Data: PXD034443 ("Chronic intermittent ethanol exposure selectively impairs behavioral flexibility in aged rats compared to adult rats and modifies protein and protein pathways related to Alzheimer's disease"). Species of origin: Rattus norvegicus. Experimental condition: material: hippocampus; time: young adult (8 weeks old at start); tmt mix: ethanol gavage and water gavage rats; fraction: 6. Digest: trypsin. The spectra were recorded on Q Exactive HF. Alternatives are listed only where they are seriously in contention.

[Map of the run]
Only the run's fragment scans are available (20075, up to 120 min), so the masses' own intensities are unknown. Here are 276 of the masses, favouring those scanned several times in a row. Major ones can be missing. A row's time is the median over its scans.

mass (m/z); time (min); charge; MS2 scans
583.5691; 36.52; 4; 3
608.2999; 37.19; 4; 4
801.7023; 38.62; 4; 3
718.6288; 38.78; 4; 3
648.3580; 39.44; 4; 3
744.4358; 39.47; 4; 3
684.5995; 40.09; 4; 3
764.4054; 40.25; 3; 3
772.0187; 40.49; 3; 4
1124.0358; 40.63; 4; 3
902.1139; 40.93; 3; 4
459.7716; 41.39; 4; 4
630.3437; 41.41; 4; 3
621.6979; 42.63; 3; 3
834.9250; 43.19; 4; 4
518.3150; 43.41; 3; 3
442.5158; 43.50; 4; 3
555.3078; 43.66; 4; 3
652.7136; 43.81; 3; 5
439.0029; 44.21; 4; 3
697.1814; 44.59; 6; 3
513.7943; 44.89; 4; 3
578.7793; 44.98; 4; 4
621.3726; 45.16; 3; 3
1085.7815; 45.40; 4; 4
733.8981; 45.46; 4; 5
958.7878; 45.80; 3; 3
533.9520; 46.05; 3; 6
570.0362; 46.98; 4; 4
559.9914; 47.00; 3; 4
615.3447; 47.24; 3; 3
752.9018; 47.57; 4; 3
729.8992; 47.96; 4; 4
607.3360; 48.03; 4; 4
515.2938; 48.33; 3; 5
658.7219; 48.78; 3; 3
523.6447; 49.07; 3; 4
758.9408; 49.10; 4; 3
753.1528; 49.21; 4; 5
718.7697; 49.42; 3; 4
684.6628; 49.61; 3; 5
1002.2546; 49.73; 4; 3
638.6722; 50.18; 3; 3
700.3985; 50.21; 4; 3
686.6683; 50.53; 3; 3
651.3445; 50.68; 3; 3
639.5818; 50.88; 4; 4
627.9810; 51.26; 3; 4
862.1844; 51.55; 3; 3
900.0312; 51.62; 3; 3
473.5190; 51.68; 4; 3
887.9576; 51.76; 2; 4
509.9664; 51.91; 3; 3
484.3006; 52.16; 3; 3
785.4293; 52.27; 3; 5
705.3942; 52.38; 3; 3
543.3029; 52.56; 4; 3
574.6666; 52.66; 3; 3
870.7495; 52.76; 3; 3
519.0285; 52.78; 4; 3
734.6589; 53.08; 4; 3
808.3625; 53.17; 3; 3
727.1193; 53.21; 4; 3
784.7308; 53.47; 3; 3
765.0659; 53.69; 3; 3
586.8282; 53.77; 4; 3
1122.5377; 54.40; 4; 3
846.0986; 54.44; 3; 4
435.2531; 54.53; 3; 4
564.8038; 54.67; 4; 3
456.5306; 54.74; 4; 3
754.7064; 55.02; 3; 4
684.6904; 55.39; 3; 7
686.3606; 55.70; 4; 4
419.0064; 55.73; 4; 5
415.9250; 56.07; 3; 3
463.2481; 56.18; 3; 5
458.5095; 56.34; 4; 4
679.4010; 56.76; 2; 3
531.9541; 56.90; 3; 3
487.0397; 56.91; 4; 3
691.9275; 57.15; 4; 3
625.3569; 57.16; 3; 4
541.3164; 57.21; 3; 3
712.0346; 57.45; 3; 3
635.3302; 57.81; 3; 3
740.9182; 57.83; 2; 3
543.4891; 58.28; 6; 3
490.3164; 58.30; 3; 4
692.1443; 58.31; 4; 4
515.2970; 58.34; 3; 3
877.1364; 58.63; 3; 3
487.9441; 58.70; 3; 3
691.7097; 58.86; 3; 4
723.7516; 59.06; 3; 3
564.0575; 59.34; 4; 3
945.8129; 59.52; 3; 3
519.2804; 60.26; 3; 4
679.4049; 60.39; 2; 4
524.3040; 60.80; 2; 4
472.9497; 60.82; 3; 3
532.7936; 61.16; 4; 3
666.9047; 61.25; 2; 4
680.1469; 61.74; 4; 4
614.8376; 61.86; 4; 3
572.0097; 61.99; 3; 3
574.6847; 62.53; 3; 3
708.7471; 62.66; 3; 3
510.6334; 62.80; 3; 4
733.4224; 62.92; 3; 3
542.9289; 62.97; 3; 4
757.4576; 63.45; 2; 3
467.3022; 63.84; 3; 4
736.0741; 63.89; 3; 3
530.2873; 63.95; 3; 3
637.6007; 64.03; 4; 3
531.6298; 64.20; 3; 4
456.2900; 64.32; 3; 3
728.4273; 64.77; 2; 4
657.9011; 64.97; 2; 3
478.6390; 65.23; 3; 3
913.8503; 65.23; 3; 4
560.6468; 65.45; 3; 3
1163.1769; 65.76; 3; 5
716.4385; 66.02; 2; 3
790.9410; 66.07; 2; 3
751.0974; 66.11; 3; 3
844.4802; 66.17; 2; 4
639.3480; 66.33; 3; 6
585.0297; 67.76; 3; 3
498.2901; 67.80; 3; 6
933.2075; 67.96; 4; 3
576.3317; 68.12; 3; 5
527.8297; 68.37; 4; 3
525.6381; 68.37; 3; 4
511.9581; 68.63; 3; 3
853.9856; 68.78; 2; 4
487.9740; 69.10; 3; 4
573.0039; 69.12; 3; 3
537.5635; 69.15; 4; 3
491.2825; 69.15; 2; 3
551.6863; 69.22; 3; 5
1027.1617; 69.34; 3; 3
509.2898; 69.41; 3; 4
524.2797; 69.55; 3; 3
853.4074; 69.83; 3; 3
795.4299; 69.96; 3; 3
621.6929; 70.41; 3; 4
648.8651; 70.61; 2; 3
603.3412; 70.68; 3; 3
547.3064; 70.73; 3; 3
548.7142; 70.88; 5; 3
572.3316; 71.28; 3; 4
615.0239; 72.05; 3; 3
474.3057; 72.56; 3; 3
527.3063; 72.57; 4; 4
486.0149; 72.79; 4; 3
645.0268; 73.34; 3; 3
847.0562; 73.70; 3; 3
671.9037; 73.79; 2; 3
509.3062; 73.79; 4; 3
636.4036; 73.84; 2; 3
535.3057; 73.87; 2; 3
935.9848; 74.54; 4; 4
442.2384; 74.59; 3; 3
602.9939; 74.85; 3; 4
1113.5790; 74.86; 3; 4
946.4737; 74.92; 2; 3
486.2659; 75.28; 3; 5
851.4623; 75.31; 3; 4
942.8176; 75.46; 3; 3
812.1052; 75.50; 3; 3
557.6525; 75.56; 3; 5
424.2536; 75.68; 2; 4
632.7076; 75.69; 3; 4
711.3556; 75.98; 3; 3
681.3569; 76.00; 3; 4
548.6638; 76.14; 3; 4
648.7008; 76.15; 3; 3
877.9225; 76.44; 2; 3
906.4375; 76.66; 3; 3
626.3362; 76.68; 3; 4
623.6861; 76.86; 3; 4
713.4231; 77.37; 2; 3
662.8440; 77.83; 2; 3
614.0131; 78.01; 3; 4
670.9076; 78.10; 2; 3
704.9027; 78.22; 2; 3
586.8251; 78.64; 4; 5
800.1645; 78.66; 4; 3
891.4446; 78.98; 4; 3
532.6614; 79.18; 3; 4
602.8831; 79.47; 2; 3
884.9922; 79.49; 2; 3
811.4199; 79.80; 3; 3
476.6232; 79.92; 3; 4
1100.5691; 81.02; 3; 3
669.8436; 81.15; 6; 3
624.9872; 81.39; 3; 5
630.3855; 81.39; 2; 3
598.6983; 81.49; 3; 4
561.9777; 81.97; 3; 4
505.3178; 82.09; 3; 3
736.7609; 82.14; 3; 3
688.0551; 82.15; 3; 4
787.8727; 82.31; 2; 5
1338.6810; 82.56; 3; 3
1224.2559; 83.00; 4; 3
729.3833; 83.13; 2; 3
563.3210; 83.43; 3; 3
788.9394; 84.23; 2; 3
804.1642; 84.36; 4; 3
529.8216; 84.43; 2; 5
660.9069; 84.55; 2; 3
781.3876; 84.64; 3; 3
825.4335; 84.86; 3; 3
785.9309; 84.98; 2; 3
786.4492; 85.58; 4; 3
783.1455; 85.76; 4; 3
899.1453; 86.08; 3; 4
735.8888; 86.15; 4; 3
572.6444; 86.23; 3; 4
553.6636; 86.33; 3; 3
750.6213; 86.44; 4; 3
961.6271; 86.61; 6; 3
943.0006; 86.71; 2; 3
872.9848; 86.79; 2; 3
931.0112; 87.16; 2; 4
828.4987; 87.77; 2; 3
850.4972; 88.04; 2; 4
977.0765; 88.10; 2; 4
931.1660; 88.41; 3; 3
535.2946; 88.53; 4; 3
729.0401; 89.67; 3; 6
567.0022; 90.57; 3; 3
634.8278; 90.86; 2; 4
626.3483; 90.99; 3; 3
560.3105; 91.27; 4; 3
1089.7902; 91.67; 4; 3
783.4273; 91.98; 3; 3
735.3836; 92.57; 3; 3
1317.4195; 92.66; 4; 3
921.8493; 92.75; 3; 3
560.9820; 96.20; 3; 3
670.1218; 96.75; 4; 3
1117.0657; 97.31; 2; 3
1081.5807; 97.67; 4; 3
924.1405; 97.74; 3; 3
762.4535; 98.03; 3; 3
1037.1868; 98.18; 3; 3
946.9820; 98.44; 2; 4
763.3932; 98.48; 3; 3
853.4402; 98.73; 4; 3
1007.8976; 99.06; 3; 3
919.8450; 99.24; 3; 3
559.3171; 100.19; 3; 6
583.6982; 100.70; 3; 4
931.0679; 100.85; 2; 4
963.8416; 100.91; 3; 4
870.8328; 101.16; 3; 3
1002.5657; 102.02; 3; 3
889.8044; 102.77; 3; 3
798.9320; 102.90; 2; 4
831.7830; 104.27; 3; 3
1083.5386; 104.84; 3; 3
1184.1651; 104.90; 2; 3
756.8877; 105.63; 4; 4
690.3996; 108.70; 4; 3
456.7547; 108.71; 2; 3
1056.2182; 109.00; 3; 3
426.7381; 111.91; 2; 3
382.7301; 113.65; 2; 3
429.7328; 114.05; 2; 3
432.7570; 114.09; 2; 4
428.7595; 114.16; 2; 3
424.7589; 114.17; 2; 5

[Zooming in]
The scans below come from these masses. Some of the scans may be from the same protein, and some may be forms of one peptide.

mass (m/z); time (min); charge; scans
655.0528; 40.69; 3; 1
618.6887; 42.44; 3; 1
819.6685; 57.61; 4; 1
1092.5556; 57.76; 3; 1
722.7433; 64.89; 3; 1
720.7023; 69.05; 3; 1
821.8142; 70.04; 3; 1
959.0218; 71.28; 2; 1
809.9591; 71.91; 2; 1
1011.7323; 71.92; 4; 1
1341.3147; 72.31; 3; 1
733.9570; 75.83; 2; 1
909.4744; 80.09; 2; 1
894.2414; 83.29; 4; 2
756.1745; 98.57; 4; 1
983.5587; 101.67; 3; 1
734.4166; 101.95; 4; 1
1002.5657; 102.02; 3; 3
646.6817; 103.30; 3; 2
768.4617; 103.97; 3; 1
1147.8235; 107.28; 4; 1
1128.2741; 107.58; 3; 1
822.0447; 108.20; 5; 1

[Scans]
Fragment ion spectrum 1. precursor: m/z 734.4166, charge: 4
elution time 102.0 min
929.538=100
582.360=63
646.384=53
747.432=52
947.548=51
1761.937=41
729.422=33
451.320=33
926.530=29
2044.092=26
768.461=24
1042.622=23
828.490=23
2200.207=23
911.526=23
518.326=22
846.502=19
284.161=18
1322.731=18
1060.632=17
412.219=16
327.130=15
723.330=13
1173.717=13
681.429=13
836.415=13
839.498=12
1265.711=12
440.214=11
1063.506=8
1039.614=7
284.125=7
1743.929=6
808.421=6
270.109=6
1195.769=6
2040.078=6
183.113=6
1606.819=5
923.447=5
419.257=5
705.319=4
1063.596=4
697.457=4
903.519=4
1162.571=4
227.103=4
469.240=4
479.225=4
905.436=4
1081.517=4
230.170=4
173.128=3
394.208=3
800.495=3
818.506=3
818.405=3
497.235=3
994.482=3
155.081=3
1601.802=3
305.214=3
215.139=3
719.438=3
Annotation:
y1+: 451.320
y2+: 582.360
y3+: 681.429
y4+: 768.461
y5+: 839.498
y6+: 926.530
y7+: 1039.614
y9+: 1265.711
y10+: 1322.731
y15+: 1761.937
b2+: 419.257
b3+: 518.326
b4+: 646.384
b5+: 747.432
b6+: 846.502
b7+: 947.548
b8+: 1060.632
b9+: 1173.717
y15-H2O+: 1743.929
b5-H2O+: 729.422
b6-H2O+: 828.490
b7-H2O+: 929.538
b8-H2O+: 1042.622
a5+: 719.438
a6+: 818.506
internal-PG: 155.081
internal-TL: 215.139
internal-PE: 227.103
internal-PGD: 270.109
internal-GPE: 284.125
internal-PGDG: 327.130
internal-PGDGI: 440.214
internal-PGDGIG: 497.235
tag ion: 305.214
Ranked matches:
* (+304.21)-GGVQTVTLIPGDGIGPEISASVMK(+304.21) (0.99)
Protein: Isocitrate dehydrogenase [NAD] subunit alpha, mitochondrial (Idh3a, Q99NA5)

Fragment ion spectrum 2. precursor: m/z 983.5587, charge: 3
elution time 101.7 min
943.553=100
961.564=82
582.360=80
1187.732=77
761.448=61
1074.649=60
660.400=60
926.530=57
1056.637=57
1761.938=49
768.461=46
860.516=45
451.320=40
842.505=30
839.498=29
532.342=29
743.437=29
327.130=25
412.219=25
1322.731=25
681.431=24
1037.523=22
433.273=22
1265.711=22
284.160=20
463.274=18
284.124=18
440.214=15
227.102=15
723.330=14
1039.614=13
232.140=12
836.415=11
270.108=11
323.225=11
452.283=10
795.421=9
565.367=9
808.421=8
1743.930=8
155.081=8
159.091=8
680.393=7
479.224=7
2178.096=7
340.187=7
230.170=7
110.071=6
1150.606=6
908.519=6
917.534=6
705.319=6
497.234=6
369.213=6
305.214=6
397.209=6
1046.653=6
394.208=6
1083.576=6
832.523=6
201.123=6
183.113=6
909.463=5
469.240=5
Annotation:
y1+: 451.320
y2+: 582.360
y3+: 681.431
y4+: 768.461
y5+: 839.498
y6+: 926.530
y7+: 1039.614
y9+: 1265.711
y10+: 1322.731
y15+: 1761.938
b1+: 433.273
b2+: 532.342
b3+: 660.400
b4+: 761.448
b5+: 860.516
b6+: 961.564
b7+: 1074.649
b8+: 1187.732
y6-H2O+: 908.519
y15-H2O+: 1743.930
b4-H2O+: 743.437
b5-H2O+: 842.505
b6-H2O+: 943.553
b7-H2O+: 1056.637
a5+: 832.523
a7+: 1046.653
internal-PG: 155.081
internal-TV-H2O: 183.113
internal-TV: 201.123
internal-PE: 227.102
internal-PGD: 270.108
internal-GPE: 284.124
internal-PGDG: 327.130
internal-PEI: 340.187
internal-IGPE: 397.209
internal-PGDGI: 440.214
internal-PGDGIG: 497.234
tag ion: 305.214
Ranked matches:
* (+304.21)-QVQTVTLIPGDGIGPEISASVMK(+304.21) (0.99)
Protein: a variant or close relative of Isocitrate dehydrogenase [NAD] subunit alpha, mitochondrial (Idh3a, Q99NA5)

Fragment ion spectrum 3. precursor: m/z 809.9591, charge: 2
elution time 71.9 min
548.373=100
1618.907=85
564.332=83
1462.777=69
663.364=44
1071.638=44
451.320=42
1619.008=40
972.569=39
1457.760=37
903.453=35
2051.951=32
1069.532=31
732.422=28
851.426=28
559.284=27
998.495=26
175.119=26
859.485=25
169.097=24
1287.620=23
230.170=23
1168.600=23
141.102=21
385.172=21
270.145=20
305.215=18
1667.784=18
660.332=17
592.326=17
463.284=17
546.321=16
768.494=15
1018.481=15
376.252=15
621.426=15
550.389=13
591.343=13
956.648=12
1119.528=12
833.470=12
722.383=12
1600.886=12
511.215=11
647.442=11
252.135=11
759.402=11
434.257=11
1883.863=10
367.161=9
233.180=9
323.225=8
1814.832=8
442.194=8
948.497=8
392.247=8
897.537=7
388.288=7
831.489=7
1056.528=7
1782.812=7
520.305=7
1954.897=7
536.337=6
Annotation:
y1+: 451.320
y2+: 550.389
y3+: 621.426
y4+: 768.494
y5+: 897.537
b1+: 376.252
b3+: 591.343
b4+: 722.383
b5+: 851.426
b6+: 998.495
b7+: 1069.532
b8+: 1168.600
p+: 1618.907
tag ion: 305.215
Ranked matches:
* (+304.21)-ATNMEFAVK(+304.21) (0.99)
Protein: Ribosomal protein S6 kinase (Rps6ka3, A0A8I6AR08)
Probable co-eluting peptide: (+304.21)-EGTAPVLVPK(+304.21)/2 at m/z 810.01, with y2+ 548.373, b3+ 592.326, y3+ 647.442, b4+ 663.364, b6+ 859.485, y6+ 956.648, b7+ 972.569, b8+ 1071.638

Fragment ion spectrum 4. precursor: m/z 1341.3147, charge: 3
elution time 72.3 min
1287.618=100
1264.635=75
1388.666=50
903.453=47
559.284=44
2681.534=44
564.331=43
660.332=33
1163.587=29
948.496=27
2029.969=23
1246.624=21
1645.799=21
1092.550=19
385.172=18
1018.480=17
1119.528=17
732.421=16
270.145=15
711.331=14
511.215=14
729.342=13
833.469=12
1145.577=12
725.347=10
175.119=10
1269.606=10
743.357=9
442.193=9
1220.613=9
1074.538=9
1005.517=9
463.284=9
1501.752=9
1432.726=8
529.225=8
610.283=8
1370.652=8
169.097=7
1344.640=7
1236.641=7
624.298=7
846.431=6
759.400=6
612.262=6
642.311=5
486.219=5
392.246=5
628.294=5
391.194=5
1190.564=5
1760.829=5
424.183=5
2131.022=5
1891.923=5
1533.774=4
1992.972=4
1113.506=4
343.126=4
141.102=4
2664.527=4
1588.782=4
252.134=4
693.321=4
Annotation:
y1+: 175.119
y3+: 391.194
y5+: 559.284
y6+: 660.332
y7+: 759.400
y8+: 846.431
y9+: 903.453
y10+: 1018.480
y11+: 1119.528
y12+: 1190.564
y13+: 1287.618
y14+: 1388.666
y15+: 1501.752
y16+: 1588.782
y17+: 1645.799
y18+: 1760.829
y21+: 2029.969
y22+: 2131.022
b1+: 392.246
b2+: 463.284
b3+: 564.331
b5+: 732.421
b6+: 833.469
b7+: 948.496
b8+: 1005.517
b9+: 1092.550
b10+: 1163.587
b11+: 1264.635
b13+: 1432.726
b14+: 1533.774
b18+: 1891.923
b19+: 1992.972
y13-H2O+: 1269.606
y14-H2O+: 1370.652
b9-H2O+: 1074.538
b10-H2O+: 1145.577
b11-H2O+: 1246.624
a11+: 1236.641
internal-PA-CO: 141.102
internal-PA: 169.097
internal-ATP-H2O: 252.134
internal-ATP: 270.145
internal-PATD: 385.172
internal-PATDG: 442.193
internal-PATDGS: 529.225
Ranked matches:
* (+304.21)-SATPATDGSATPATDGSVTPATDGSITPATDGSVTPATDR (0.99)
Protein: CaM kinase-like vesicle-associated protein (Camkv, Q63092)

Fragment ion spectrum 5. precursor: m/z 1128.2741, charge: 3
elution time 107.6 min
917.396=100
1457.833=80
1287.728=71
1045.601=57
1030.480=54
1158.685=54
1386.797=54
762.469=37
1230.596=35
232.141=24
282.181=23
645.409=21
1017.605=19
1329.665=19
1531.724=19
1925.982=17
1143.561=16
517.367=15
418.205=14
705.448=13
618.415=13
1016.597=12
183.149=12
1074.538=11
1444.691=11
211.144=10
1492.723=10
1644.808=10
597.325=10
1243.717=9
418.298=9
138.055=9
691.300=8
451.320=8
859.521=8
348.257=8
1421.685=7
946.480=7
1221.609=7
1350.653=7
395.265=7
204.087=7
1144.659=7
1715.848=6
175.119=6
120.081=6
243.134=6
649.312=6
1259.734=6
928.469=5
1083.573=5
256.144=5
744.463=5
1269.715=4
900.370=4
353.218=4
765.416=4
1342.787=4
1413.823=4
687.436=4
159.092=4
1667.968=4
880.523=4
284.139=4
Annotation:
y1+: 175.119
y2+: 232.141
y4+: 418.205
y7+: 691.300
y9+: 917.396
y10+: 1030.480
y11+: 1143.561
y12+: 1230.596
y13+: 1329.665
y14+: 1444.691
y15+: 1531.724
y16+: 1644.808
y17+: 1715.848
y19+: 1925.982
b1+: 418.298
b2+: 517.367
b3+: 618.415
b4+: 705.448
b5+: 762.469
b6+: 859.521
b7+: 1045.601
b8+: 1158.685
b9+: 1287.728
b10+: 1386.797
b11+: 1457.833
b13+: 1667.968
y9-NH3+: 900.370
b4-H2O+: 687.436
b5-H2O+: 744.463
b9-H2O+: 1269.715
a7+: 1017.605
a9+: 1259.734
internal-PI-CO: 183.149
internal-PI: 211.144
internal-LE: 243.134
internal-PW-CO: 256.144
internal-API: 282.181
internal-PW: 284.139
internal-APIA: 353.218
internal-PIAL: 395.265
internal-PIALSD: 597.325
immonium W: 159.092
Ranked matches:
* (+304.21)-LVTSGPWLEVAPIALSDVSIIPESADAN(+0.98)GR (0.95)
Protein: Tectonin beta-propeller repeat-containing protein 1 (Tecpr1, Q3ZBA0)

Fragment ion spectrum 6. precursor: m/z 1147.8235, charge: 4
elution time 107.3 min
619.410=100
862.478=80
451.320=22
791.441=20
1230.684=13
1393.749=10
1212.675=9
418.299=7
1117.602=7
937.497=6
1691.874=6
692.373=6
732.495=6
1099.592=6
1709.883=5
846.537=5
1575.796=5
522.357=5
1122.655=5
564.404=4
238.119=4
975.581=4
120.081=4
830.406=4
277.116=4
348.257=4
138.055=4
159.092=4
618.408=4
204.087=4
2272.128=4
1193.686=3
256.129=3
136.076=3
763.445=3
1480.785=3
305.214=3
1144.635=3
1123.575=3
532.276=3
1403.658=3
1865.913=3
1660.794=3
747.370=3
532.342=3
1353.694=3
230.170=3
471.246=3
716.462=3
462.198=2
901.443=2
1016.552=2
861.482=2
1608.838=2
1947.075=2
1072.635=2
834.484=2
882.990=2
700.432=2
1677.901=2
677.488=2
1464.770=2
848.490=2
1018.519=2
Annotation:
y1+: 451.320
y2+: 522.357
y3+: 619.410
y4+: 732.495
y5+: 846.537
y6+: 975.581
y7+: 1122.655
y8+: 1193.686
b1+: 418.299
b2+: 532.342
b3+: 692.373
b4+: 791.441
b5+: 862.478
b7+: 1016.552
b8+: 1117.602
b9+: 1230.684
b10+: 1393.749
b11+: 1480.785
b12+: 1608.838
b13+: 1709.883
b18+: 2272.128
b8-H2O+: 1099.592
b9-H2O+: 1212.675
b13-H2O+: 1691.874
a4+: 763.445
a5+: 834.484
internal-PGT-H2O: 238.119
internal-PGT: 256.129
internal-FE: 277.116
internal-AFEN: 462.198
internal-PGTIY: 532.276
immonium F: 120.081
immonium Y: 136.076
tag ion: 305.214
Ranked matches:
* (+304.21)-INC(+57.02)VAPGTIYSQTAVDNYGELGQTMFEMAFENIPAK(+304.21) (0.99)
Protein: Peroxisomal trans-2-enoyl-CoA reductase (Pecr, Q9WVK3)

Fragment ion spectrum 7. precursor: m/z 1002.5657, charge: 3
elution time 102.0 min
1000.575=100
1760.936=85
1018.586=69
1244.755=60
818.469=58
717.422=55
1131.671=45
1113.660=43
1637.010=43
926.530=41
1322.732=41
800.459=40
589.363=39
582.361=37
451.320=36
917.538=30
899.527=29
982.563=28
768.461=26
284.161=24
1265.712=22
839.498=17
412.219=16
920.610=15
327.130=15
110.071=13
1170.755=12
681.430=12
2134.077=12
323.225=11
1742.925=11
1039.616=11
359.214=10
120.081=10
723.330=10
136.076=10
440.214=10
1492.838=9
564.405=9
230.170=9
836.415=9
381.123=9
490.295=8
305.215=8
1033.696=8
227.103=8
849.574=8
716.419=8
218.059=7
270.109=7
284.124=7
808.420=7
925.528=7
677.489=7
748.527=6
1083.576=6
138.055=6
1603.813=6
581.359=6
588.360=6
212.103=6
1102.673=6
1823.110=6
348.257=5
Compared with scan 1, the neutral mass is about 71.04 Da heavier. The peaks in common include that scan's y2+, y3+, y4+, y5+, y6+, y7+, y9+ and y10+. Shifted by that mass: that scan's b2+ to 490.295 (b3+ here), b3+ to 589.363 (b4+ here), b4+ to 717.422 (b5+ here), b5+ to 818.469 (b6+ here), b6+ to 917.538 (b7+ here).
Annotation:
y1+: 451.320
y2+: 582.361
y3+: 681.430
y4+: 768.461
y5+: 839.498
y6+: 926.530
y7+: 1039.616
y9+: 1265.712
y10+: 1322.732
y12+: 1492.838
b3+: 490.295
b4+: 589.363
b5+: 717.422
b6+: 818.469
b7+: 917.538
b8+: 1018.586
b9+: 1131.671
b10+: 1244.755
b6-H2O+: 800.459
b7-H2O+: 899.527
b8-H2O+: 1000.575
b9-H2O+: 1113.660
a1+: 348.257
internal-PE: 227.103
internal-PGD: 270.109
internal-GPE: 284.124
internal-PGDG: 327.130
internal-PGDGI: 440.214
tag ion: 305.215
Ranked matches:
* (+304.21)-AGGVQTVTLIPGDGIGPEISASVMK(+304.21) (0.99)
Protein: Isocitrate dehydrogenase [NAD] subunit alpha, mitochondrial (Idh3a, Q99NA5)

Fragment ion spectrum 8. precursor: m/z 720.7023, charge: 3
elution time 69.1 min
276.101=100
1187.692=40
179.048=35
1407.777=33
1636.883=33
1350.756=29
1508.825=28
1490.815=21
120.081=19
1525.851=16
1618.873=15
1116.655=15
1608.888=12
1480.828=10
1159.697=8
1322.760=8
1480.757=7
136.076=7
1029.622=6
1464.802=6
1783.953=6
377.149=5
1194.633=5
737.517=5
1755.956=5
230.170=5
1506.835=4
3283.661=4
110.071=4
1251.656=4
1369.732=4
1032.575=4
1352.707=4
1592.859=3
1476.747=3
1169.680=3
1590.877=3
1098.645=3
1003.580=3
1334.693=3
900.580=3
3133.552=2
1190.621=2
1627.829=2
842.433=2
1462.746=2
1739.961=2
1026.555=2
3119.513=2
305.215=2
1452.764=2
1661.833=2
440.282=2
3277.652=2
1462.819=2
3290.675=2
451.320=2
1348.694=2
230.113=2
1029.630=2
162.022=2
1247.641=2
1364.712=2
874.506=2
Annotation:
y1+: 179.048
y2+: 276.101
y3+: 377.149
b1+: 737.517
b2+: 900.580
b3+: 1029.622
b4+: 1116.655
b5+: 1187.692
b6+: 1350.756
b7+: 1407.777
b8+: 1508.825
b9+: 1636.883
b10+: 1783.953
b4-H2O+: 1098.645
b5-H2O+: 1169.680
b8-H2O+: 1490.815
b9-H2O+: 1618.873
a5+: 1159.697
a6+: 1322.760
a8+: 1480.828
a9+: 1608.888
a10+: 1755.956
internal-TQ: 230.113
immonium F: 120.081
immonium Y: 136.076
tag ion: 305.215
Ranked matches:
* (+304.21)-K(+304.21)YESAYGTQFTPC(+57.02) (0.99)
Protein: Trifunctional enzyme subunit alpha, mitochondrial (Hadha, Q64428)

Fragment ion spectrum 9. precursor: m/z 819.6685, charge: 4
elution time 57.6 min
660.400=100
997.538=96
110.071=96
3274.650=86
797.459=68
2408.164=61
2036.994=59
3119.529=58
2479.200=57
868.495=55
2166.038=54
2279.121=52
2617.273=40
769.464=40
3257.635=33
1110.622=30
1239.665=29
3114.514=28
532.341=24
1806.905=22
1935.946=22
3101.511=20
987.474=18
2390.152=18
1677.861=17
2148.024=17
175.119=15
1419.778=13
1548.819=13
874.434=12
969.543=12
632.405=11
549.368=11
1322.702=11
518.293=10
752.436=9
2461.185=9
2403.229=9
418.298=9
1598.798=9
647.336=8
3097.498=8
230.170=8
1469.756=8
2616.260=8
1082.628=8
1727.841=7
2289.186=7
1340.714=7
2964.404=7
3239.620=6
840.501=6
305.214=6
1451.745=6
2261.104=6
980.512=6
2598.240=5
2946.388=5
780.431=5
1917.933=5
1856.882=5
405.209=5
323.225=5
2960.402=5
Annotation:
y1+: 175.119
y3+: 405.209
y4+: 518.293
y5+: 647.336
y8+: 987.474
y9+: 1419.778
y10+: 1548.819
y11+: 1677.861
y12+: 1806.905
y13+: 1935.946
y14+: 2036.994
y15+: 2166.038
y16+: 2279.121
y17+: 2408.164
y18+: 2479.200
y19+: 2616.260
b1+: 418.298
b2+: 532.341
b3+: 660.400
b4+: 797.459
b5+: 868.495
b6+: 997.538
b7+: 1110.622
b8+: 1239.665
b9+: 1340.714
b10+: 1469.756
b11+: 1598.798
b12+: 1727.841
b13+: 1856.882
b14+: 2289.186
b15+: 2403.229
y13-H2O+: 1917.933
y15-H2O+: 2148.024
y16-H2O+: 2261.104
y17-H2O+: 2390.152
y18-H2O+: 2461.185
y19-H2O+: 2598.240
b4-NH3+: 780.431
b6-NH3+: 980.512
b9-H2O+: 1322.702
b10-H2O+: 1451.745
a3+: 632.405
a4+: 769.464
a5+: 840.501
a6+: 969.543
a7+: 1082.628
immonium H: 110.071
tag ion: 305.214
Ranked matches:
* (+304.21)-LNQHAELETEEEEK(+304.21)NPEELTER (0.99)
Protein: G protein-activated inward rectifier potassium channel 2 (Kcnj6, P48550)

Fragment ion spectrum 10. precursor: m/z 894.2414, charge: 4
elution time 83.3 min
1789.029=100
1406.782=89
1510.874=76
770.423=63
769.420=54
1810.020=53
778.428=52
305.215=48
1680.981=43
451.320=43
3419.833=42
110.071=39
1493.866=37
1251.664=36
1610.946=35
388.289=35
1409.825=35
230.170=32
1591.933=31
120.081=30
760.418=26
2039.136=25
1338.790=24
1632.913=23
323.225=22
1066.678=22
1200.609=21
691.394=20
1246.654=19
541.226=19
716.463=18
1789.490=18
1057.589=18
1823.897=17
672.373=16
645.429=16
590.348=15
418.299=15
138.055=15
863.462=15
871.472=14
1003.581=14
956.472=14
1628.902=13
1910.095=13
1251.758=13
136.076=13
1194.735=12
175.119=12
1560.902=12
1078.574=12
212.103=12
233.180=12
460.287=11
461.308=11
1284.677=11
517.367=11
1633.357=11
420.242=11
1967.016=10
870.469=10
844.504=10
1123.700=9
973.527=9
Annotation: none made
Ranked matches: unknown

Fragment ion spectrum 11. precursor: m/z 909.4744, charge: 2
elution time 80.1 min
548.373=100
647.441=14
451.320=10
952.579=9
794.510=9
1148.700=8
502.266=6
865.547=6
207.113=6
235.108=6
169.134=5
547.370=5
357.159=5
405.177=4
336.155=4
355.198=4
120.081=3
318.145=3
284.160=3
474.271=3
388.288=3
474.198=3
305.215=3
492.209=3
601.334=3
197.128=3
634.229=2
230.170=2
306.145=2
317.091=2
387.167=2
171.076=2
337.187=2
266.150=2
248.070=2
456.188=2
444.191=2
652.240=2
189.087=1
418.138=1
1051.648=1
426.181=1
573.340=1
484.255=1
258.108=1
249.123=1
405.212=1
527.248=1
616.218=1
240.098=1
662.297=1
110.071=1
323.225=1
Annotation:
y1+: 451.320
y2+: 548.373
y3+: 647.441
y4+: 794.510
y5+: 865.547
y6+: 952.579
y7+: 1051.648
y8+: 1148.700
b2+: 235.108
b3+: 336.155
b3-H2O+: 318.145
b4-H2O+: 405.177
b5-H2O+: 492.209
b6-H2O+: 652.240
a2+: 207.113
internal-PV-CO: 169.134
internal-TS-H2O: 171.076
internal-TS: 189.087
internal-PV: 197.128
internal-SC(+57.02): 248.070
internal-FT: 249.123
internal-PVS-H2O: 266.150
internal-PVS: 284.160
internal-SAF: 306.145
internal-PVSA: 355.198
internal-C(+57.02)PV: 357.159
internal-VSAF: 405.212
internal-SC(+57.02)PV: 444.191
internal-PVSAF: 502.266
internal-PVSAFV: 601.334
immonium F: 120.081
tag ion: 305.215
Ranked matches:
* SFTSSC(+57.02)PVSAFVPK(+304.21) (0.99)
Protein: Oxaloacetate tautomerase FAHD1, mitochondrial (Fahd1, Q6AYQ8)

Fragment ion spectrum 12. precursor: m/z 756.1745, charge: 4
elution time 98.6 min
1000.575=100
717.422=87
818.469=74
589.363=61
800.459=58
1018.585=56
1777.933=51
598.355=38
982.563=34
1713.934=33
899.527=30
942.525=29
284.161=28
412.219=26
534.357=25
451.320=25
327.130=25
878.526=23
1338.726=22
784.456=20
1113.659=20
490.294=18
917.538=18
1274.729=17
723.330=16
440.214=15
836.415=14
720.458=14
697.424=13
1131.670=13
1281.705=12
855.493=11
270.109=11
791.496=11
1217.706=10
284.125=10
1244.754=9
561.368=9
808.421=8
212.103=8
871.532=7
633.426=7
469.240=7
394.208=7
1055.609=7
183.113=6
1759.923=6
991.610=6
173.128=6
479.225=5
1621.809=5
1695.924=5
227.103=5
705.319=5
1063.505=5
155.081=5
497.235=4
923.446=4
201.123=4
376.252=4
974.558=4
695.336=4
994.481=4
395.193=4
Against scan 7, this peptide measures about 15.99 Da heavier. The peaks in common include scan 7's b4+, b5+, b6+, b7+, b8+, b9+, b10+ and y1+. Moved by the same mass: that scan's y2+ to 598.355, y3+ to 697.424, y4+ to 784.456, y5+ to 855.493, y6+ to 942.525.
Annotation:
y1+: 451.320
y2+: 598.355
y3+: 697.424
y4+: 784.456
y5+: 855.493
y6+: 942.525
y7+: 1055.609
y9+: 1281.705
y10+: 1338.726
y15+: 1777.933
b1+: 376.252
b3+: 490.294
b4+: 589.363
b5+: 717.422
b6+: 818.469
b7+: 917.538
b8+: 1018.585
b9+: 1131.670
b10+: 1244.754
y2-CH4SO+: 534.357
y3-CH4SO+: 633.426
y4-CH4SO+: 720.458
y5-CH4SO+: 791.496
y6-CH4SO+: 878.526
y7-CH4SO+: 991.610
y9-CH4SO+: 1217.706
y10-CH4SO+: 1274.729
y15-CH4SO+: 1713.934
y15-H2O+: 1759.923
b6-H2O+: 800.459
b7-H2O+: 899.527
b8-H2O+: 1000.575
b9-H2O+: 1113.659
a4+: 561.368
internal-PG: 155.081
internal-TV-CO: 173.128
internal-TV-H2O: 183.113
internal-TV: 201.123
internal-PE: 227.103
internal-PGD: 270.109
internal-GPE: 284.125
internal-PGDG: 327.130
internal-PGDGI: 440.214
internal-PGDGIG: 497.235
Ranked matches:
* (+304.21)-AGGVQTVTLIPGDGIGPEISASVM(+15.99)K(+304.21) (0.99)
Protein: Isocitrate dehydrogenase [NAD] subunit alpha, mitochondrial (Idh3a, Q99NA5)

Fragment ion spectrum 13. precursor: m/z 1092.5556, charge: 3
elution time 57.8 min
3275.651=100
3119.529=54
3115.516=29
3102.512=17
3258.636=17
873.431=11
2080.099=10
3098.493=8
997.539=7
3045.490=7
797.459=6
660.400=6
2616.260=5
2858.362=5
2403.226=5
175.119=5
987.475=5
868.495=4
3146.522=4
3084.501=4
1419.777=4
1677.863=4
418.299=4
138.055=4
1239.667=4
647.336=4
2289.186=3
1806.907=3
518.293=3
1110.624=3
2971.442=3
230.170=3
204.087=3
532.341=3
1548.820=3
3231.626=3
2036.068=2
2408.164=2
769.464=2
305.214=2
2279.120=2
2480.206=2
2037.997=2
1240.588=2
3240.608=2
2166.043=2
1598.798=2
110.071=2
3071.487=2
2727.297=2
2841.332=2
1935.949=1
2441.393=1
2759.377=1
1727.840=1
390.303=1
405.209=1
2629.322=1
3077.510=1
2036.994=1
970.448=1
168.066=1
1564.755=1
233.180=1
Same neutral mass as scan 9, in a different charge state and at about the same time. Recurring here: that scan's y11+, y12+, y13+, y14+, y15+, y16+, y17+ and y19+.
Annotation:
y1+: 175.119
y3+: 405.209
y4+: 518.293
y5+: 647.336
y7+: 873.431
y8+: 987.475
y9+: 1419.777
y10+: 1548.820
y11+: 1677.863
y12+: 1806.907
y13+: 1935.949
y14+: 2036.994
y15+: 2166.043
y16+: 2279.120
y17+: 2408.164
y19+: 2616.260
y21+: 2858.362
b1+: 418.299
b2+: 532.341
b3+: 660.400
b4+: 797.459
b5+: 868.495
b6+: 997.539
b7+: 1110.624
b8+: 1239.667
b11+: 1598.798
b12+: 1727.840
b14+: 2289.186
b15+: 2403.226
b17+: 2629.322
y8-NH3+: 970.448
y20-NH3+: 2727.297
y21-NH3+: 2841.332
b21-NH3+: 3084.501
a1+: 390.303
a4+: 769.464
p+: 3275.651
immonium H: 110.071
tag ion: 305.214
y14+ 13C: 2037.997
Ranked matches:
* (+304.21)-LNQHAELETEEEEK(+304.21)NPEELTER (0.99)
Protein: G protein-activated inward rectifier potassium channel 2 (Kcnj6, P48550)

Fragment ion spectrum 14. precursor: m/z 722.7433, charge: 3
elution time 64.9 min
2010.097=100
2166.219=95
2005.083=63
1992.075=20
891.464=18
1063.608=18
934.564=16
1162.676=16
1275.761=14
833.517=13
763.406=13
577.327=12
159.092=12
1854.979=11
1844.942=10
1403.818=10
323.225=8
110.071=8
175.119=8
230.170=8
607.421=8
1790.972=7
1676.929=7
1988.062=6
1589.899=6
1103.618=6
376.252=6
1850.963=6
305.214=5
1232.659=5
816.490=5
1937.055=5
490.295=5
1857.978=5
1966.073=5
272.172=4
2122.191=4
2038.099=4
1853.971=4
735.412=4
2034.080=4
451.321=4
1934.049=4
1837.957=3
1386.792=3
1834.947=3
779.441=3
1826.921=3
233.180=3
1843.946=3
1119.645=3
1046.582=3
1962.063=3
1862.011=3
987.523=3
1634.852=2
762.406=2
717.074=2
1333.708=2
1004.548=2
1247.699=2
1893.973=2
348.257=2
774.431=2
Annotation:
y1+: 175.119
y2+: 607.421
y4+: 833.517
y5+: 934.564
y6+: 1063.608
y7+: 1162.676
y8+: 1275.761
y9+: 1403.818
y10+: 1589.899
y11+: 1676.929
y12+: 1790.972
b1+: 376.252
b2+: 490.295
b3+: 577.327
b4+: 763.406
b5+: 891.464
b6+: 1004.548
b7+: 1103.618
b8+: 1232.659
b9+: 1333.708
y4-NH3+: 816.490
y6-NH3+: 1046.582
y9-NH3+: 1386.792
b6-NH3+: 987.523
a1+: 348.257
a4+: 735.412
p-NH3+++: 717.074
p+: 2166.219
immonium W: 159.092
tag ion: 305.214
Ranked matches:
* (+304.21)-ANSWQLVETPEK(+304.21)R (0.99)
Protein: Disks large-associated protein 4 (Dlgap4, P97839)

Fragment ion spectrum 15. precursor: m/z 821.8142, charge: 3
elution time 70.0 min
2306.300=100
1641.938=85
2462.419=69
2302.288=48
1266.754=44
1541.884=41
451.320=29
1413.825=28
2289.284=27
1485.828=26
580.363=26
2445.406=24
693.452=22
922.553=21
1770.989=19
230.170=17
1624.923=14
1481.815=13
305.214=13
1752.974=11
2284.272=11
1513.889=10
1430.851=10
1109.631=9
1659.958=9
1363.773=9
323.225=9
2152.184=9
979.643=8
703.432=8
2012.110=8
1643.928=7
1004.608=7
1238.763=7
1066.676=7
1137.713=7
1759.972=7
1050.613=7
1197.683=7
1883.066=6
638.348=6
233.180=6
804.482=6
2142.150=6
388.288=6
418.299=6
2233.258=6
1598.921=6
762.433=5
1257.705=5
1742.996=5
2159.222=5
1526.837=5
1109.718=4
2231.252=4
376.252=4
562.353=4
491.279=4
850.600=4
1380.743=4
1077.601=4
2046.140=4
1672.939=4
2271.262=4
Annotation:
y1+: 451.320
y2+: 580.363
y3+: 693.452
y5+: 922.553
y6+: 1050.613
y7+: 1197.683
y12+: 2046.140
b1+: 418.299
b2+: 850.600
b3+: 979.643
b4+: 1066.676
b5+: 1137.713
b6+: 1266.754
b7+: 1413.825
b8+: 1541.884
b10+: 1770.989
y2-H2O+: 562.353
y4-NH3+: 804.482
y9-NH3+: 1380.743
b8-H2O++: 762.433
b9-H2O+: 1624.923
b10-H2O+: 1752.974
a5+: 1109.718
a6+: 1238.763
a8+: 1513.889
a10+: 1742.996
tag ion: 305.214
Ranked matches:
* (+304.21)-LK(+304.21)ESAEFQTQLEK(+304.21) (0.99)
Protein: Nucleoprotein TPR (Tpr, F1MA98)

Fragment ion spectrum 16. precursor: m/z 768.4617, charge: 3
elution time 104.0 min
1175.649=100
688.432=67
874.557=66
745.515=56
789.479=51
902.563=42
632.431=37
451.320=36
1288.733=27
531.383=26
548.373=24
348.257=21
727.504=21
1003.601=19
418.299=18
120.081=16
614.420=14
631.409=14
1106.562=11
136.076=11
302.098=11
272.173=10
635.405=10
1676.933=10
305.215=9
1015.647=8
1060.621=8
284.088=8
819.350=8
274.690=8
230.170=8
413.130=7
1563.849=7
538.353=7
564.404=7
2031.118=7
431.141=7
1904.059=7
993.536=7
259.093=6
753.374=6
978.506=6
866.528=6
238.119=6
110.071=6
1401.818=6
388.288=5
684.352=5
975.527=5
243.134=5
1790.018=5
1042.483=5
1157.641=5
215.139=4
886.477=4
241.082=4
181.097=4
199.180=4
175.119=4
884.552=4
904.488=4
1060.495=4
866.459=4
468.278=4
Annotation:
y1+: 451.320
y2+: 548.373
y2++: 274.690
y3+: 631.409
y4+: 688.432
y5+: 789.479
y6+: 902.563
y7+: 1015.647
b1+: 418.299
b2+: 531.383
b3+: 632.431
b4+: 745.515
b5+: 874.557
b6+: 1003.601
b7+: 1060.621
b8+: 1175.649
b9+: 1288.733
b10+: 1401.818
y6-H2O+: 884.552
b3-H2O+: 614.420
b4-H2O+: 727.504
b8-H2O+: 1157.641
internal-T(-18.01)P: 181.097
internal-IT: 215.139
internal-GT(-18.01)P: 238.119
internal-EE-H2O: 241.082
internal-LE: 243.134
internal-EE: 259.093
internal-EGD-H2O: 284.088
internal-EGD: 302.098
internal-EEGD: 431.141
tag ion: 305.215
Ranked matches:
* (+304.21)-IITLEEGDLILTGT(-18.01)PK(+304.21) (0.90)
Protein: Oxaloacetate tautomerase FAHD1, mitochondrial (Fahd1, Q6AYQ8)

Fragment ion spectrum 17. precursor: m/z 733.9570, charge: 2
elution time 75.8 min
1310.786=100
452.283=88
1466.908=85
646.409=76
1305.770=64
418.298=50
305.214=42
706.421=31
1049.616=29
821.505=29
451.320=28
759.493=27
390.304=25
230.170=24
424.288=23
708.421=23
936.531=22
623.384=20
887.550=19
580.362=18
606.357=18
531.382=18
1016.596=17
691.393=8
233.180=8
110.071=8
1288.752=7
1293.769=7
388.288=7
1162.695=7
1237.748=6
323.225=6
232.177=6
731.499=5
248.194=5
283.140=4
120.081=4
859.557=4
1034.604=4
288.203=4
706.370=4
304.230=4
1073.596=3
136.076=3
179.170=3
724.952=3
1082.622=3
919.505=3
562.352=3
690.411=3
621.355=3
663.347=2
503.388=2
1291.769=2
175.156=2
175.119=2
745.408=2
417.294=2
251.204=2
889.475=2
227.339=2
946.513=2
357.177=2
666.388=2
Annotation:
y1+: 451.320
y2+: 580.362
y3+: 708.421
y4+: 821.505
y5+: 936.531
y6+: 1049.616
b1+: 418.298
b2+: 531.382
b3+: 646.409
b4+: 759.493
b5+: 887.550
b6+: 1016.596
y2-H2O+: 562.352
y3-H2O+: 690.411
y3-NH3+: 691.393
y5-NH3+: 919.505
a1+: 390.304
a2+: 503.388
a4+: 731.499
a5+: 859.557
p-H2O++: 724.952
p+: 1466.908
internal-DIQ: 357.177
tag ion: 305.214
Ranked matches:
* (+304.21)-LLDIQEK(+304.21) (0.50)
* (+304.21)-IIDIQEK(+304.21) (0.50)
Protein: Nucleoprotein TPR (Tpr, F1MA98) (or a close relative)

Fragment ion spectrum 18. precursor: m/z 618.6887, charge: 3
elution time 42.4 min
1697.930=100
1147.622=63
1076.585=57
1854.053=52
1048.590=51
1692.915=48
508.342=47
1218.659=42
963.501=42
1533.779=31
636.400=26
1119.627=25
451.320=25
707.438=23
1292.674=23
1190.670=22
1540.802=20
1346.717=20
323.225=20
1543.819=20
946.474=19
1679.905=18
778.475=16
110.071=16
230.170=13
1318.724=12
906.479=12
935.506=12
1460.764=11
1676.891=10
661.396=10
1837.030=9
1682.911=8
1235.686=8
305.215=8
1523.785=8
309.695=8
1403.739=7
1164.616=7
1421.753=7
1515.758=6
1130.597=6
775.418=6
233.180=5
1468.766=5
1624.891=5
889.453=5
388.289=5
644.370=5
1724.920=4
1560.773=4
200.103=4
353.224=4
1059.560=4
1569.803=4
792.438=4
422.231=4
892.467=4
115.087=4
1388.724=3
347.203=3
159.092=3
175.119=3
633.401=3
Annotation:
y1+: 451.320
y2+: 508.342
y3+: 636.400
y4+: 707.438
y5+: 778.475
b3+: 661.396
b4+: 792.438
b5+: 906.479
b6+: 963.501
b7+: 1076.585
b8+: 1147.622
b9+: 1218.659
b10+: 1346.717
b11+: 1403.739
b3-NH3+: 644.370
b5-NH3+: 889.453
b6-NH3+: 946.474
b7-NH3+: 1059.560
b8-NH3+: 1130.597
a3+: 633.401
a6+: 935.506
a7+: 1048.590
a8+: 1119.627
a9+: 1190.670
a10+: 1318.724
p+: 1854.053
internal-AQ: 200.103
tag ion: 305.215
Ranked matches:
* (+304.21)-RAEMNGLAAQGK(+304.21) (0.99)
Protein: Fructose-bisphosphate aldolase C (Aldoc, P09117)

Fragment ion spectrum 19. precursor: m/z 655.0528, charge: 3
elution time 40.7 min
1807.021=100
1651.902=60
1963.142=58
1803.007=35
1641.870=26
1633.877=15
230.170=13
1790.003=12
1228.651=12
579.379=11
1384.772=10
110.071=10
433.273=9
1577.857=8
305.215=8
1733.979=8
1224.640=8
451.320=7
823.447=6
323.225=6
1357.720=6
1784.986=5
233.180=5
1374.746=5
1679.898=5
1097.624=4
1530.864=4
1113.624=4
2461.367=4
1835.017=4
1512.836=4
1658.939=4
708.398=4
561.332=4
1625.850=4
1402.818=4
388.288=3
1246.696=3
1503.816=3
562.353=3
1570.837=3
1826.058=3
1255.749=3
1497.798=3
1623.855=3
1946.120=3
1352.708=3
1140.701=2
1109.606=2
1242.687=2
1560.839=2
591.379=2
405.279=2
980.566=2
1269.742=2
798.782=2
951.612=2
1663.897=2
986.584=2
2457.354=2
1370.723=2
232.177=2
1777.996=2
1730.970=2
Annotation:
y1+: 451.320
y2+: 579.379
y4+: 823.447
y5+: 1255.749
y6+: 1402.818
y7+: 1530.864
b1+: 433.273
b2+: 561.332
b3+: 708.398
b4+: 1140.701
b5+: 1269.742
b6+: 1384.772
b7+: 1512.836
y2-NH3+: 562.353
a1+: 405.279
p+: 1963.142
tag ion: 305.215
Ranked matches:
* (+304.21)-QQFK(+304.21)EDQK(+304.21) (0.90)
Protein: RCG25289 (Epm2aip1, A6I3J2)

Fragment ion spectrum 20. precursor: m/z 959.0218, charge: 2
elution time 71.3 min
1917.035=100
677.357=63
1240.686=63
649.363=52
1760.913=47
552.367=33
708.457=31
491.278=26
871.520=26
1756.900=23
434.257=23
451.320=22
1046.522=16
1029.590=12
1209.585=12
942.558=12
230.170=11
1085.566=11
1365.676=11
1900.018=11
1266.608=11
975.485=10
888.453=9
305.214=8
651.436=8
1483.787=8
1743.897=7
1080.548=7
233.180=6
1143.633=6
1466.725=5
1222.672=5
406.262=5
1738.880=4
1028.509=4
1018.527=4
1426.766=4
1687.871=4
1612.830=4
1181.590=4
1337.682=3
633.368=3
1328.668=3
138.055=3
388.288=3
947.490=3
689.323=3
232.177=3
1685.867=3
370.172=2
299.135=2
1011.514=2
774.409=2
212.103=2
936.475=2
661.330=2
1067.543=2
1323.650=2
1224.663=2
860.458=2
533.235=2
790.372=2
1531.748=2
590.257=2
Annotation:
y1+: 451.320
y2+: 552.367
y3+: 651.436
y4+: 708.457
y5+: 871.520
y6+: 942.558
y7+: 1029.590
y8+: 1143.633
y9+: 1240.686
y10+: 1426.766
y11+: 1483.787
b1+: 434.257
b2+: 491.278
b3+: 677.357
b4+: 774.409
b5+: 888.453
b6+: 975.485
b7+: 1046.522
b8+: 1209.585
b9+: 1266.608
b10+: 1365.676
b11+: 1466.725
y9-H2O+: 1222.672
b7-H2O+: 1028.509
a1+: 406.262
a3+: 649.363
a5+: 860.458
a6+: 947.490
a7+: 1018.527
a8+: 1181.590
a10+: 1337.682
p+: 1917.035
internal-PN: 212.103
internal-PNS: 299.135
internal-PNSA: 370.172
internal-PNSAY: 533.235
internal-PNSAYG: 590.257
tag ion: 305.214
Ranked matches:
* (+304.21)-EGWPNSAYGVTK(+304.21) (0.99)
Protein: Carbonyl reductase [NADPH] 1 (Cbr1, P47727)

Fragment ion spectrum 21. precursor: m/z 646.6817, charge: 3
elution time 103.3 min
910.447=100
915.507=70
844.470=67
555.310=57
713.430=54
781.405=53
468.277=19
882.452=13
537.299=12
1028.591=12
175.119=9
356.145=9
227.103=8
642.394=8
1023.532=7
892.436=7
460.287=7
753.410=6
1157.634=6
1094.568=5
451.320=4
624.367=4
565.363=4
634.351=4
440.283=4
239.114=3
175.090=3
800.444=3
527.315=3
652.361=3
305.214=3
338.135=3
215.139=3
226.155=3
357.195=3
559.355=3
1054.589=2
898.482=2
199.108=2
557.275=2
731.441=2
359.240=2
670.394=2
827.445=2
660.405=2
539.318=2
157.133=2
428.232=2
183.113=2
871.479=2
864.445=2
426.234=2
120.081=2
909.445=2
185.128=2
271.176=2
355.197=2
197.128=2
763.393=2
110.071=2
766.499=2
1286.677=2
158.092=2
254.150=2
Annotation: none made
Ranked matches: unidentified

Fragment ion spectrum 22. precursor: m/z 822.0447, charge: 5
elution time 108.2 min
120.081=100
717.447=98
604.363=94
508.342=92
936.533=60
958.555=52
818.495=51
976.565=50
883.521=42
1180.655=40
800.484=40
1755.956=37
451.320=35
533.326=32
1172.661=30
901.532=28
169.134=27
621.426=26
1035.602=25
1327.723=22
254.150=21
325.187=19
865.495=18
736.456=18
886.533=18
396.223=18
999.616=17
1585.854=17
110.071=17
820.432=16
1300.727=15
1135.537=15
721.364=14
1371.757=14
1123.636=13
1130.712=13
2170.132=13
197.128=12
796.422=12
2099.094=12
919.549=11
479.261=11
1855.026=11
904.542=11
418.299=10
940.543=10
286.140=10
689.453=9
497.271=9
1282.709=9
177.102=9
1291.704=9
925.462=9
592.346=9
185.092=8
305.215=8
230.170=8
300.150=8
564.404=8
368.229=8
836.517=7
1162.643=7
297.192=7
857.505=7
Annotation:
y1+: 451.320
y2+: 508.342
y3+: 621.426
y4+: 736.456
y5+: 865.495
y6+: 936.533
y7+: 1035.602
y8+: 1172.661
y9+: 1300.727
y10+: 1371.757
y12+: 1585.854
y14+: 1755.956
y15+: 1855.026
y17+: 2099.094
y18+: 2170.132
b1+: 418.299
b2+: 533.326
b3+: 604.363
b4+: 717.447
b5+: 818.495
b6+: 919.549
b7+: 976.565
b8+: 1123.636
b9+: 1180.655
b10+: 1327.723
y9-H2O+: 1282.709
b5-H2O+: 800.484
b6-H2O+: 901.532
b7-H2O+: 958.555
b9-H2O+: 1162.643
a4+: 689.453
internal-PV-CO: 169.134
internal-PV: 197.128
internal-PVG: 254.150
internal-EVG: 286.140
internal-PVGA: 325.187
internal-PVGAA: 396.223
internal-PVGAAT: 497.271
immonium H: 110.071
immonium F: 120.081
tag ion: 305.215
Ranked matches:
* (+304.21)-LDALTTGFGFPVGAATLADEVGIDVAQHVAEDLGK(+304.21) (0.99)
Protein: Trifunctional enzyme subunit alpha, mitochondrial (Hadha, Q64428)

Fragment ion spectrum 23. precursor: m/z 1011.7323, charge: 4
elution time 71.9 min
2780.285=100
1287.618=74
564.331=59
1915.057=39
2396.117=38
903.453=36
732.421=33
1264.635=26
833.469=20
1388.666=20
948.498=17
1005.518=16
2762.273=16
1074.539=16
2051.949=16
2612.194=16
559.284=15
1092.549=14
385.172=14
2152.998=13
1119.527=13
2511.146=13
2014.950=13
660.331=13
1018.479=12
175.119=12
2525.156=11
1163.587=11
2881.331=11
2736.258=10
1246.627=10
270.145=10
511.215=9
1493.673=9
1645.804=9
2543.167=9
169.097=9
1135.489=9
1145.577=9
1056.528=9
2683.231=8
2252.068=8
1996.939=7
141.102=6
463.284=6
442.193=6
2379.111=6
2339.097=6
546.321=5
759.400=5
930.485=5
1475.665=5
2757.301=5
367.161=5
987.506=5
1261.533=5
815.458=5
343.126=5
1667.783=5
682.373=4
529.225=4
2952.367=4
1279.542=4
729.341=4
Compared with scan 4, this peptide measures about 21.98 Da heavier. The peaks in common include that scan's y6+, y7+, y9+, y10+, y11+, y13+, y14+ and y17+. Shifted by that mass: scan 4's y21+ to 2051.949, y22+ to 2152.998.
Annotation:
y1+: 175.119
y5+: 559.284
y6+: 660.331
y7+: 759.400
y9+: 903.453
y10+: 1018.479
y11+: 1119.527
y13+: 1287.618
y14+: 1388.666
y17+: 1645.804
y21+: 2051.949
y22+: 2152.998
y23+: 2252.068
y24+: 2339.097
y25+: 2396.117
y26+: 2511.146
y27+: 2612.194
y28+: 2683.231
y29+: 2780.285
y30+: 2881.331
y31+: 2952.367
b2+: 463.284
b3+: 564.331
b5+: 732.421
b6+: 833.469
b7+: 948.498
b8+: 1005.518
b9+: 1092.549
b10+: 1163.587
b11+: 1264.635
b25+: 2543.167
b27+: 2757.301
y25-NH3+: 2379.111
y29-H2O+: 2762.273
b3-H2O+: 546.321
b6-H2O+: 815.458
b7-H2O+: 930.485
b8-H2O+: 987.506
b9-H2O+: 1074.539
b10-H2O+: 1145.577
b11-H2O+: 1246.627
b25-H2O+: 2525.156
internal-PA-CO: 141.102
internal-PA: 169.097
internal-ATP: 270.145
internal-PATD: 385.172
internal-PATDG: 442.193
internal-PATDGS: 529.225
Ranked matches:
* (+304.21)-SATPATDGSATPATDGSVTPATDGSITPATDGSVTPATDR plus a sodium ion in place of a proton (+21.982 Da), site not determined (0.90)
Protein: CaM kinase-like vesicle-associated protein (Camkv, Q63092)

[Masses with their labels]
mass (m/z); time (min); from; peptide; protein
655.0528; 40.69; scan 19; (+304.21)-QQFK(+304.21)EDQK(+304.21); Epm2aip1
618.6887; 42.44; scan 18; (+304.21)-RAEMNGLAAQGK(+304.21); Aldoc
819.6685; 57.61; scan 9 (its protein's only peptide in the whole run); (+304.21)-LNQHAELETEEEEK(+304.21)NPEELTER; Kcnj6 (rests on one peptide)
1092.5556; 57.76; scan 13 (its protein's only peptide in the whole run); (+304.21)-LNQHAELETEEEEK(+304.21)NPEELTER; Kcnj6 (rests on one peptide)
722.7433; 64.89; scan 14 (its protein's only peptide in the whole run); (+304.21)-ANSWQLVETPEK(+304.21)R; Dlgap4 (rests on one peptide)
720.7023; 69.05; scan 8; (+304.21)-K(+304.21)YESAYGTQFTPC(+57.02); Hadha
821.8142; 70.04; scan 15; (+304.21)-LK(+304.21)ESAEFQTQLEK(+304.21); Tpr
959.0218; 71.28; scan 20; (+304.21)-EGWPNSAYGVTK(+304.21); Cbr1
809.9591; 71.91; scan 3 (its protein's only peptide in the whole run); (+304.21)-ATNMEFAVK(+304.21); Rps6ka3 (rests on one peptide)
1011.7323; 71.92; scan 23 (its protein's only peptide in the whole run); (+304.21)-SATPATDGSATPATDGSVTPATDGSITPATDGSVTPATDR and a sodium ion in place of a proton (+21.982 Da), position not fixed by the fragments; Camkv (rests on one peptide)
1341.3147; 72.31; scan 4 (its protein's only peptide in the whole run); (+304.21)-SATPATDGSATPATDGSVTPATDGSITPATDGSVTPATDR; Camkv (rests on one peptide)
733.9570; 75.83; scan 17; (+304.21)-LLDIQEK(+304.21) (I or L uncertain); Tpr (or a close relative)
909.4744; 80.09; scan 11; SFTSSC(+57.02)PVSAFVPK(+304.21); Fahd1
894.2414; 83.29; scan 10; no label; -
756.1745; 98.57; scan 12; (+304.21)-AGGVQTVTLIPGDGIGPEISASVM(+15.99)K(+304.21); Idh3a
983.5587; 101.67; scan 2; (+304.21)-QVQTVTLIPGDGIGPEISASVMK(+304.21); a variant or close relative of Idh3a
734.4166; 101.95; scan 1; (+304.21)-GGVQTVTLIPGDGIGPEISASVMK(+304.21); Idh3a
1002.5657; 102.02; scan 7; (+304.21)-AGGVQTVTLIPGDGIGPEISASVMK(+304.21); Idh3a
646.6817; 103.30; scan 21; no label; -
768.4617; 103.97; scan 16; (+304.21)-IITLEEGDLILTGT(-18.01)PK(+304.21); Fahd1
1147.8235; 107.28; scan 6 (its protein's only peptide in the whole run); (+304.21)-INC(+57.02)VAPGTIYSQTAVDNYGELGQTMFEMAFENIPAK(+304.21); Pecr (rests on one peptide)
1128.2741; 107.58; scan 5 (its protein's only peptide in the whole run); (+304.21)-LVTSGPWLEVAPIALSDVSIIPESADAN(+0.98)GR; Tecpr1 (rests on one peptide)
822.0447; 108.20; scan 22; (+304.21)-LDALTTGFGFPVGAATLADEVGIDVAQHVAEDLGK(+304.21); Hadha

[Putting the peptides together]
- Scans 1, 2, 7 and 12: 3 peptides of Isocitrate dehydrogenase [NAD] subunit alpha, mitochondrial (Idh3a, Q99NA5) or of its close relatives.
- Scans 8 and 22: 2 peptides of Trifunctional enzyme subunit alpha, mitochondrial (Hadha, Q64428). These scans cover residues 571-605 and 735-747 of its 763 residues.
- Scans 11 and 16: 2 peptides of Oxaloacetate tautomerase FAHD1, mitochondrial (Fahd1, Q6AYQ8). These scans cover residues 121-134 and 176-191 of its 221 residues.
- Scans 15 and 17: 2 peptides of Nucleoprotein TPR (Tpr, F1MA98). These scans cover residues 994-1006 and 1421-1427 of its 2360 residues. 1 of the peptides could also come from a close relative.